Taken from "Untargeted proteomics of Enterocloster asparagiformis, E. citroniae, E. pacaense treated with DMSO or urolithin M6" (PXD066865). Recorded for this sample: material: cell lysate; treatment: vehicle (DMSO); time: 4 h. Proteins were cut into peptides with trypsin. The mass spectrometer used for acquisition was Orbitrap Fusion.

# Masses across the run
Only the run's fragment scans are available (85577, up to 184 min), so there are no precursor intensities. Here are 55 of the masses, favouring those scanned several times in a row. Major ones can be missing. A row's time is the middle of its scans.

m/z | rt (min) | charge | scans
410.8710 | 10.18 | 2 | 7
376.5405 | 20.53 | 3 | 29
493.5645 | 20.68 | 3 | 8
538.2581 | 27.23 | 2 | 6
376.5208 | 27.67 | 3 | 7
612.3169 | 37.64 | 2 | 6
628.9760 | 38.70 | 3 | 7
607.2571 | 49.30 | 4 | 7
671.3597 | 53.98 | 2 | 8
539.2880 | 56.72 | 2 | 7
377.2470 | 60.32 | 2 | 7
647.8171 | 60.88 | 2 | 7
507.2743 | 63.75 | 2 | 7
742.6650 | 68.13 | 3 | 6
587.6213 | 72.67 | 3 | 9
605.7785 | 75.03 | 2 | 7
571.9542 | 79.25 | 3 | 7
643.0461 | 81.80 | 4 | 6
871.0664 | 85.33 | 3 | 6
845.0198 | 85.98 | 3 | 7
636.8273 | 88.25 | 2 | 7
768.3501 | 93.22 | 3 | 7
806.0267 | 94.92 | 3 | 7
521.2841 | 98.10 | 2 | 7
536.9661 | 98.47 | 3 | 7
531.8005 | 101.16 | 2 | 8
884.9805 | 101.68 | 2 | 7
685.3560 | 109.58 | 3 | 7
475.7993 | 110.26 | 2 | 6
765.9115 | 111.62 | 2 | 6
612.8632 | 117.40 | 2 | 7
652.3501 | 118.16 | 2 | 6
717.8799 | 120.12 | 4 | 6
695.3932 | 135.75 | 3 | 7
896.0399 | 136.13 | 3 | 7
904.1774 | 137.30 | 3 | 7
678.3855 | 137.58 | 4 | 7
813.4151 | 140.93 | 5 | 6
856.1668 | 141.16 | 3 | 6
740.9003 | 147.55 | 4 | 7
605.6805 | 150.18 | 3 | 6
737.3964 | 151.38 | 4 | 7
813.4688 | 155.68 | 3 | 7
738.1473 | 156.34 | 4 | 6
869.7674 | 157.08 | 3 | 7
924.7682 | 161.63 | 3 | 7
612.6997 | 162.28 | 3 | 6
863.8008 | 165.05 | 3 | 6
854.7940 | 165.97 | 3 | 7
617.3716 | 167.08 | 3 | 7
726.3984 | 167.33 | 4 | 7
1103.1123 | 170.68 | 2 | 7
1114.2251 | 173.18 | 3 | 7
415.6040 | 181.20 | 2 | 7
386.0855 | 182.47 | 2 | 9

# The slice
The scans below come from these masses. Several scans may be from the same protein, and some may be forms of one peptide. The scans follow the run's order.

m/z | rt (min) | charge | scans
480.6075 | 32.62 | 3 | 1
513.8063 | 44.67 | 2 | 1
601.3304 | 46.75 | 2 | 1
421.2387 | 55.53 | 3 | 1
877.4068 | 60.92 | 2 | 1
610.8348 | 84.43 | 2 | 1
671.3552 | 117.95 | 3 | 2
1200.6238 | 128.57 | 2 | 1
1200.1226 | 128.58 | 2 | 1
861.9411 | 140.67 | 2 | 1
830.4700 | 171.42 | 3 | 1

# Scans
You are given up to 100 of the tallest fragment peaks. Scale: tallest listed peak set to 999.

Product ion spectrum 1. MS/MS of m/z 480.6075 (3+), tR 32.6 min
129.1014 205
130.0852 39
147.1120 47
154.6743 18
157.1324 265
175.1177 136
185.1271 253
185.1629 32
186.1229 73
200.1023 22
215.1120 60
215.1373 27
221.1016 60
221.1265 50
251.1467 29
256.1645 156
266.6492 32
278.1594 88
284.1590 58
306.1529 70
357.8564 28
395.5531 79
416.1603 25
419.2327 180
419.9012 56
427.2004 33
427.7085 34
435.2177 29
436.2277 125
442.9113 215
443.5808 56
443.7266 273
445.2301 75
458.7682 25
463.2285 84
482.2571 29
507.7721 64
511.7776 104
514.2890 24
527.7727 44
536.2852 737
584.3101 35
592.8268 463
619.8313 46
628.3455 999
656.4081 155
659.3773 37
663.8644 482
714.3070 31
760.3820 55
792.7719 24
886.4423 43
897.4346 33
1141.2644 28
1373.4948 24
Peak identities: a2 157.1324, y1 175.1177, b2 185.1271, int(GK) 186.1229, b3 256.1645, y4^2 266.6492, y10^3 395.5531, y11^3 419.2327, y7-NH3^2 435.2177, y12^3 442.9113, y7^2 443.7266, y8^2 507.7721, b10^2 511.7776, y4-H2O 514.2890, y9-NH3^2 527.7727, y9^2 536.2852, y10-NH3^2 584.3101, y10^2 592.8268, y11-NH3^2 619.8313, y11^2 628.3455, y12^2 663.8644, y7 886.4423
Proposed sequence: LAALGKPQENSRR
Conf.: very strong
From: Hydrogenase maturation GTPase HydF (hydF, C0D3S3, [Clostridium] asparagiforme)

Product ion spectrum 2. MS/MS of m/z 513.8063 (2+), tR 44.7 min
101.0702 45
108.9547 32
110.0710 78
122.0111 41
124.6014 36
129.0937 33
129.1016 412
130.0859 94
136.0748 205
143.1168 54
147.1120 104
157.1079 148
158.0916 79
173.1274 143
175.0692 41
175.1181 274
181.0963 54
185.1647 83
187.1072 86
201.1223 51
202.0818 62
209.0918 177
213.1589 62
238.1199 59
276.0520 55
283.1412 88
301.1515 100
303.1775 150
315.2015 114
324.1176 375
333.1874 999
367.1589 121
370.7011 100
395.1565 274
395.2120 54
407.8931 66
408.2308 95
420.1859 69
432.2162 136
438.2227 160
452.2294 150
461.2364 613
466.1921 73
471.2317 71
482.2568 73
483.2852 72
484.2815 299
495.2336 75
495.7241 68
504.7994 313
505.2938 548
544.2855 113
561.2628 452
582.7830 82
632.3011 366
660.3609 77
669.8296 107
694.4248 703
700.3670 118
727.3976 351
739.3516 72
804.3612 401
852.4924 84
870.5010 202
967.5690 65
Peak identities: y1-H2O 157.1079, y1-NH3 158.0916, y1 175.1181, y3 333.1874, precursor-H2O^2 504.7994, precursor-NH3^2 505.2938, y6 660.3609, b6 694.4248, b8 852.4924, y8 870.5010
Proposed sequence: RPILVDGTR
Conf.: very weak
From: Transcriptional regulator, Spx/MgsR family (CLOSTASPAR_02733, C0D0E7, [Clostridium] asparagiforme), if the peptide is right

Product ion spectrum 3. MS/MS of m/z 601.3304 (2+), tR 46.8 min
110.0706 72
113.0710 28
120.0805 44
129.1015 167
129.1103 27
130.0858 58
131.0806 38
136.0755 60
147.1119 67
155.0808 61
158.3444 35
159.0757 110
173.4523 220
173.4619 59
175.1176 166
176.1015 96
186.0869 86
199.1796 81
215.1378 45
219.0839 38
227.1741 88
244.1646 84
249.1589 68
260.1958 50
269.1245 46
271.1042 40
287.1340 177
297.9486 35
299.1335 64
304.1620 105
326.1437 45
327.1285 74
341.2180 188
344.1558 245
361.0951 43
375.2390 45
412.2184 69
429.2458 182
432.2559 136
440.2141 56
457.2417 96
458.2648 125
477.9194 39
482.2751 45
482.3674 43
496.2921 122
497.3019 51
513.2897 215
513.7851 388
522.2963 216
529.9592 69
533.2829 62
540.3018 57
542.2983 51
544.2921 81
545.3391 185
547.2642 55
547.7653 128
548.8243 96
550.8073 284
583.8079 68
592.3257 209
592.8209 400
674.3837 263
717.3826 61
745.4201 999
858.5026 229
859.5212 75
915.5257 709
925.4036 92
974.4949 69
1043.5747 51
Peak identities: a2 131.0806, b2 159.0757, y1 175.1176, int(GQ) 186.0869, b3-H2O 269.1245, b3 287.1340, y2 304.1620, b4-H2O 326.1437, b4-NH3 327.1285, b4 344.1558, a5 429.2458, y3 432.2559, b5-NH3 440.2141, b5 457.2417, y8^2 458.2648, y9-H2O^2 513.2897, y9-NH3^2 513.7851, y9^2 522.2963, y10-NH3^2 542.2983, y4 545.3391, y10^2 550.8073, precursor-H2O^2 592.3257, precursor-NH3^2 592.8209, y5 674.3837, y6 745.4201, y7 858.5026, y8 915.5257, y9 1043.5747
Proposed sequence: TGQGIAELKER
Conf.: very strong
From: Hydrogenase maturation GTPase HydF (hydF, C0D3S3, [Clostridium] asparagiforme)

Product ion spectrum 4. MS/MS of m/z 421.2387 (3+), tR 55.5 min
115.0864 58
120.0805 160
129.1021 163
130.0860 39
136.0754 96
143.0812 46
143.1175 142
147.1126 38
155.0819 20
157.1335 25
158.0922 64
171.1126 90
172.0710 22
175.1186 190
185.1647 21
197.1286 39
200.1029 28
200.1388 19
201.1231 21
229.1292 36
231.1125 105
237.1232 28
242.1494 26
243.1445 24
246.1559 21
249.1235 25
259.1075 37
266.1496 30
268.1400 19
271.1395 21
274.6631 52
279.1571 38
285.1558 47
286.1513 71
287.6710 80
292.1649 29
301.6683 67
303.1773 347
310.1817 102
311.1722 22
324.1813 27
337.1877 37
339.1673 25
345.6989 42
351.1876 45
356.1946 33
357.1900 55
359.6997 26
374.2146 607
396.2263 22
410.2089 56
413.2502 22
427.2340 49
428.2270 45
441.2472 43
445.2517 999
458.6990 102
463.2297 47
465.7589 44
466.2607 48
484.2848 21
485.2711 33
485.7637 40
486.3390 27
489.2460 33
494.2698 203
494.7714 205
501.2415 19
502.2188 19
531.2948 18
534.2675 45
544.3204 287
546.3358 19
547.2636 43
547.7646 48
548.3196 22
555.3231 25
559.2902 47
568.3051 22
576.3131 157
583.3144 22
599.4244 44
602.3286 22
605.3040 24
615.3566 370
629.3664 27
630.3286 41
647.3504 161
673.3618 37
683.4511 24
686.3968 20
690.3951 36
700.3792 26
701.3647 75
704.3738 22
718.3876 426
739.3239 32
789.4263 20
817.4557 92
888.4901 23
Peak identities: int(AA-CO) 115.0864, imm(Y) 136.0754, int(AA) 143.0812, int(AV-CO) 143.1175, y1-NH3 158.0922, int(AV) 171.1126, int(GN) 172.0710, y1 175.1186, int(AAG) 200.1029, y2-NH3 229.1292, int(AAV) 242.1494, y2 246.1559, int(AAGA) 271.1395, int(GNL) 285.1558, y3-NH3 286.1513, b2 292.1649, y3 303.1773, b6^2 324.1813, b7-NH3^2 351.1876, int(GNLA) 356.1946, y4-NH3 357.1900, b7^2 359.6997, y4 374.2146, int(KGNL) 413.2502, y5-NH3 428.2270, y5 445.2517, b4 463.2297, y6 544.3204, a5 548.3196, b5-NH3 559.2902, b5 576.3131, y7 615.3566, b6-NH3 630.3286, b6 647.3504, y8 686.3968, a7 690.3951, b7-H2O 700.3792, b7-NH3 701.3647, b7 718.3876, b8 817.4557, b9 888.4901
Proposed sequence: YKGNLAAVAAGAR
Conf.: very strong
From: Hydrogenase maturation GTPase HydF (hydF, C0D3S3, [Clostridium] asparagiforme)

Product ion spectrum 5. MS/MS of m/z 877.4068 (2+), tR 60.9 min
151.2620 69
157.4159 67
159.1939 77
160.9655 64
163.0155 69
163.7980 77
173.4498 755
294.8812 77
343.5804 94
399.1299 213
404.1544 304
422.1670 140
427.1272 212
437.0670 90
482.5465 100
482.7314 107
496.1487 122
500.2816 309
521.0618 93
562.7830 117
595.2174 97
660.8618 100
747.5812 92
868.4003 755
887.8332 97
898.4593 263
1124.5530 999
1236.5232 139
Peak identities: b4-NH3 427.1272, y5 500.2816, y11^2 562.7830, precursor-H2O^2 868.4003, y9 898.4593, y11 1124.5530, b12-H2O 1236.5232
Proposed sequence: QPGC[+58.0055]SVPEPTAEPAGQK
Conf.: weak
From: Hydrogenase maturation GTPase HydF (hydF, C0D3S3, [Clostridium] asparagiforme), if the peptide is right

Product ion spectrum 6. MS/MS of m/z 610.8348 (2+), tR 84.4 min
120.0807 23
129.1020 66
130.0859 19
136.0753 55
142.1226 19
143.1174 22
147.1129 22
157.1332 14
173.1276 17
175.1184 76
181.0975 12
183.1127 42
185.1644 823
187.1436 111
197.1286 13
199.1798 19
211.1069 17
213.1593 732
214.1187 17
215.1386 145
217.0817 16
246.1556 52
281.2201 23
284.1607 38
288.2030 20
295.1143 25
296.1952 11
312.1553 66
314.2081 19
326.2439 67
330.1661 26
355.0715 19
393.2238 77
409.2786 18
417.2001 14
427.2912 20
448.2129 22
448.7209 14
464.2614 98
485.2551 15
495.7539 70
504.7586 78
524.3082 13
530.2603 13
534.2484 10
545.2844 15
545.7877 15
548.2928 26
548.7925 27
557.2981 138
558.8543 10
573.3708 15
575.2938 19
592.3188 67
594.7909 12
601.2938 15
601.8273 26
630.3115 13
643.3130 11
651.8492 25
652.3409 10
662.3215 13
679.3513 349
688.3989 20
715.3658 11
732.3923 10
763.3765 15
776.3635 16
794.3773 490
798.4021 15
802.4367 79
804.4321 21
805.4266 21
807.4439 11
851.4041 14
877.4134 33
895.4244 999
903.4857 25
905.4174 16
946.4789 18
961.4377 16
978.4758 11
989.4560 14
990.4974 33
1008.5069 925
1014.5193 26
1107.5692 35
Peak identities: imm(F) 120.0807, y1 175.1184, a2 185.1644, int(IT-CO) 187.1436, int(IT-H2O) 197.1286, b2 213.1593, int(IT) 215.1386, int(TD) 217.0817, y2 246.1556, int(VIT-H2O) 296.1952, int(ITD-H2O) 312.1553, int(VIT) 314.2081, b3 326.2439, int(ITD) 330.1661, y3 393.2238, b4-H2O 409.2786, int(ITDS) 417.2001, b4 427.2912, y8^2 448.2129, y4 464.2614, y9-H2O^2 495.7539, y9^2 504.7586, b5-H2O 524.3082, y10-H2O^2 545.2844, y10-H2O^2 isotope 545.7877, y5-NH3 575.2938, y5 592.3188, precursor-H2O^2 601.8273, y6-NH3 662.3215, y6 679.3513, y7-H2O 776.3635, y7 794.3773, y8-H2O 877.4134, y8 895.4244, y9-H2O 990.4974, y9 1008.5069, y10 1107.5692
Proposed sequence: LVITDSQAFAR
Conf.: very strong
From: Hydrogenase maturation GTPase HydF (hydF, C0D3S3, [Clostridium] asparagiforme)

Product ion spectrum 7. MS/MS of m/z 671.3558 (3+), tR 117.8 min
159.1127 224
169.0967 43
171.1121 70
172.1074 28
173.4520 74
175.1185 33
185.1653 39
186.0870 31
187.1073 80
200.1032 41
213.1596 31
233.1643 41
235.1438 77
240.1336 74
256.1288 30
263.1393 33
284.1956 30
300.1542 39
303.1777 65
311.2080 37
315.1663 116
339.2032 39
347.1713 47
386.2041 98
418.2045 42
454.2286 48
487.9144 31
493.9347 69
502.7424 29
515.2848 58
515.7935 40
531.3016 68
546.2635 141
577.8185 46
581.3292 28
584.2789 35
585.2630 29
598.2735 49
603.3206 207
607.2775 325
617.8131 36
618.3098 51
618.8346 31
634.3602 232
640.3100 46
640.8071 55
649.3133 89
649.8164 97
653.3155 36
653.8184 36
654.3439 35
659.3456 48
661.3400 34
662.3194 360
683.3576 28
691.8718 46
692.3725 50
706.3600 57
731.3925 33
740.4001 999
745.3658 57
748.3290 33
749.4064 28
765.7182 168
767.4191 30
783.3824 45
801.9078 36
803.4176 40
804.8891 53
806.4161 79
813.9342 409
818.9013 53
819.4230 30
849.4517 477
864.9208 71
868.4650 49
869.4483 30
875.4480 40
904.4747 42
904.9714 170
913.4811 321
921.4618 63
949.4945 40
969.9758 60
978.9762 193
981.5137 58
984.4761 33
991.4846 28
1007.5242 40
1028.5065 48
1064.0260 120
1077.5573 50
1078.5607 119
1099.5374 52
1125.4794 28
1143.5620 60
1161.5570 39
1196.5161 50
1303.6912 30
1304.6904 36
Peak identities: a2 159.1127, b2-H2O 169.0967, int(QA-CO) 172.1074, int(LV-CO) 185.1653, b2 187.1073, int(QA) 200.1032, int(LV) 213.1596, int(ALV) 284.1956, int(DIA) 300.1542, b3 315.1663, int(QAF) 347.1713, b4 386.2041, y4 531.3016, y11^2 577.8185, int(PDIAAL) 581.3292, y12^2 634.3602, y13-NH3^2 683.3576, y13^2 691.8718, y13^2 isotope 692.3725, y14-H2O^2 731.3925, y14^2 740.4001, y7-NH3 783.3824, y15^2 813.9342, y16^2 849.4517, y17-H2O^2 904.4747, y17-NH3^2 904.9714, y17^2 913.4811
Proposed sequence: SVQAFPDIAALVGPDARRE
Conf.: strong
From: Hydrogenase maturation GTPase HydF (hydF, C0D3S3, [Clostridium] asparagiforme)

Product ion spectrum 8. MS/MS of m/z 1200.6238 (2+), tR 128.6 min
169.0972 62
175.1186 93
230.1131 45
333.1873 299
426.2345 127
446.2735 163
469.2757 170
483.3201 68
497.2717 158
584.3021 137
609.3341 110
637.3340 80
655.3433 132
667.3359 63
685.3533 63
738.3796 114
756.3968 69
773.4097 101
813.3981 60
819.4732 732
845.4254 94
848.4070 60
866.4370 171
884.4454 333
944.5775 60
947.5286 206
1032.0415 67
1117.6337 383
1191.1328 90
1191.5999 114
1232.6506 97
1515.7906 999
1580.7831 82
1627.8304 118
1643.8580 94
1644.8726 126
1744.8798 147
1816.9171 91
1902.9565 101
Peak identities: b2 169.0972, y1 175.1186, int(TQ) 230.1131, y3 333.1873, int(PASGL) 426.2345, y4 446.2735, a6 469.2757, b6 497.2717, b7 584.3021, y5 609.3341, b8-H2O 637.3340, b8 655.3433, b9-H2O 738.3796, b9 756.3968, y7 819.4732, b10-H2O 866.4370, b10 884.4454, y8 947.5286, y10 1117.6337, precursor-H2O^2 1191.1328, precursor-NH3^2 1191.5999, y11 1232.6506, y13 1515.7906, b16 1580.7831, y14 1643.8580, y14 isotope 1644.8726, y15 1744.8798, y17 1902.9565
Proposed sequence: APASGLSATQPWDGLQPLYISAR isolated at M+1
Conf.: very strong
From: Hydrogenase maturation GTPase HydF (hydF, C0D3S3, [Clostridium] asparagiforme)

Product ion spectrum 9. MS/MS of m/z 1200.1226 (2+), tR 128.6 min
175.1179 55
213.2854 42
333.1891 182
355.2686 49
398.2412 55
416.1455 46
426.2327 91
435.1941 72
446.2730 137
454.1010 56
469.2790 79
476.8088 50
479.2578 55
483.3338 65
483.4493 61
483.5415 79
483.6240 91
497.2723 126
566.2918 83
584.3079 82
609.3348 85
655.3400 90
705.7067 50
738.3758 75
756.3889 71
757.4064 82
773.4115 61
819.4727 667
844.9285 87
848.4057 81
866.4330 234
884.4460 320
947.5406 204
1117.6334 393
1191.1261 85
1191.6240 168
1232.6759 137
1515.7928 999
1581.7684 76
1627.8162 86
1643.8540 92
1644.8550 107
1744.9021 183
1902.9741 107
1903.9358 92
Peak identities: y1 175.1179, y3 333.1891, int(PASGL) 426.2327, y4 446.2730, a6 469.2790, b6-H2O 479.2578, b6 497.2723, b7-H2O 566.2918, b7 584.3079, y5 609.3348, b8 655.3400, b9-H2O 738.3758, b9 756.3889, y7 819.4727, b10-H2O 866.4330, b10 884.4460, y8 947.5406, y10 1117.6334, precursor-H2O^2 1191.1261, precursor-H2O^2 isotope 1191.6240, y11 1232.6759, y13 1515.7928, y14 1643.8540, y14 isotope 1644.8550, y15 1744.9021, y17 1902.9741
Proposed sequence: APASGLSATQPWDGLQPLYISAR
Conf.: very strong
From: Hydrogenase maturation GTPase HydF (hydF, C0D3S3, [Clostridium] asparagiforme)

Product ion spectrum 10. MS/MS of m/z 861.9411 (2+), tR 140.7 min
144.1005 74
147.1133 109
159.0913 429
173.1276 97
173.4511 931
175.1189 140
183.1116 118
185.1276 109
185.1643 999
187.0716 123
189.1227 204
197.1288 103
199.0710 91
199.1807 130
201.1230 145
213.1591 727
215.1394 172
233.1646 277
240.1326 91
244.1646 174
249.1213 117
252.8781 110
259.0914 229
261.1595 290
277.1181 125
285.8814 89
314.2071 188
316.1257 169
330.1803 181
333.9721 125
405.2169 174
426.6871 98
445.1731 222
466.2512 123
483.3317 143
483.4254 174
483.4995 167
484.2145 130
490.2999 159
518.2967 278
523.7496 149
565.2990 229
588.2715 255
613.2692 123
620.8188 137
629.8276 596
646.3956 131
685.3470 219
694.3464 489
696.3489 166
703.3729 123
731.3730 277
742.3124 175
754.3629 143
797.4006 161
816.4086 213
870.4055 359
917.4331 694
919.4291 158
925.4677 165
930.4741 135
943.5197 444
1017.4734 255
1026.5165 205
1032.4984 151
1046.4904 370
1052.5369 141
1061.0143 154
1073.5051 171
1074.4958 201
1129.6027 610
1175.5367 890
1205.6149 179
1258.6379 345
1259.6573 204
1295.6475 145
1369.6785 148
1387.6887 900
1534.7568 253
Peak identities: imm(W) 159.0913, a2 185.1643, y2 189.1227, b2 213.1591, b3 314.2071, int(WEE) 445.1731, a5 490.2999, b5 518.2967, b10^2 565.2990, b11-H2O^2 620.8188, b11^2 629.8276, b6 646.3956, b12-H2O^2 685.3470, b12^2 694.3464, b9 943.5197, b10 1129.6027, b11 1258.6379, b12-H2O 1369.6785, b12 1387.6887, b13 1534.7568
Proposed sequence: VITGFKPEAWEEFLG
Conf.: very strong
From: Transcriptional regulator, Spx/MgsR family (CLOSTASPAR_02733, C0D0E7, [Clostridium] asparagiforme)

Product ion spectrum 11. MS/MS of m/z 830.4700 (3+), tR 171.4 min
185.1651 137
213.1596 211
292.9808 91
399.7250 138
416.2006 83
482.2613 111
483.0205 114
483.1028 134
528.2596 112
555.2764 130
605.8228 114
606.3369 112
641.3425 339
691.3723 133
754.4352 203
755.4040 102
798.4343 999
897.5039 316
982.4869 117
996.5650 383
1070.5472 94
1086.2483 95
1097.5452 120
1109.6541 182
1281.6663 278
Peak identities: a2 185.1651, b2 213.1596, y8^2 399.7250, int(PIDSAA) 555.2764, b7 754.4352, y8 798.4343, y9 897.5039, y10 996.5650, b10 1097.5452, y11 1109.6541, b12 1281.6663
Proposed sequence: IVADLLEPMDLAVLVVPIDSAAPK
Conf.: strong
From: Hydrogenase maturation GTPase HydF (hydF, C0D3S3, [Clostridium] asparagiforme)

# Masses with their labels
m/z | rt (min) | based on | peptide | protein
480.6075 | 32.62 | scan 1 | LAALGKPQENSRR | hydF
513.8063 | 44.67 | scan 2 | RPILVDGTR (only a guess) | Transcriptional regulator, Spx/MgsR family (C0D0E7), if the peptide is right
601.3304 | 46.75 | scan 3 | TGQGIAELKER | hydF
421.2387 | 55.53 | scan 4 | YKGNLAAVAAGAR | hydF
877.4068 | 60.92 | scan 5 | QPGC[+58.0055]SVPEPTAEPAGQK (uncertain) | hydF, if the peptide is right
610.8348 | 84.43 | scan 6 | LVITDSQAFAR | hydF
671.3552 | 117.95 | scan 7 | SVQAFPDIAALVGPDARRE | hydF
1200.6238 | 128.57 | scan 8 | APASGLSATQPWDGLQPLYISAR isolated at M+1 | hydF
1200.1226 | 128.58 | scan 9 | APASGLSATQPWDGLQPLYISAR | hydF
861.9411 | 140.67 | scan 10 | VITGFKPEAWEEFLG | Transcriptional regulator, Spx/MgsR family (C0D0E7)
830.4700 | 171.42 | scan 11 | IVADLLEPMDLAVLVVPIDSAAPK | hydF

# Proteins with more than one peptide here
- Scans 1, 3, 4, 6, 7, 8, 9 and 11: 7 peptides of Hydrogenase maturation GTPase HydF (hydF, C0D3S3, [Clostridium] asparagiforme). These scans cover residues 155-225, 267-277, 298-310 and 417-435 of its 435 residues. Scan 5 may belong here too.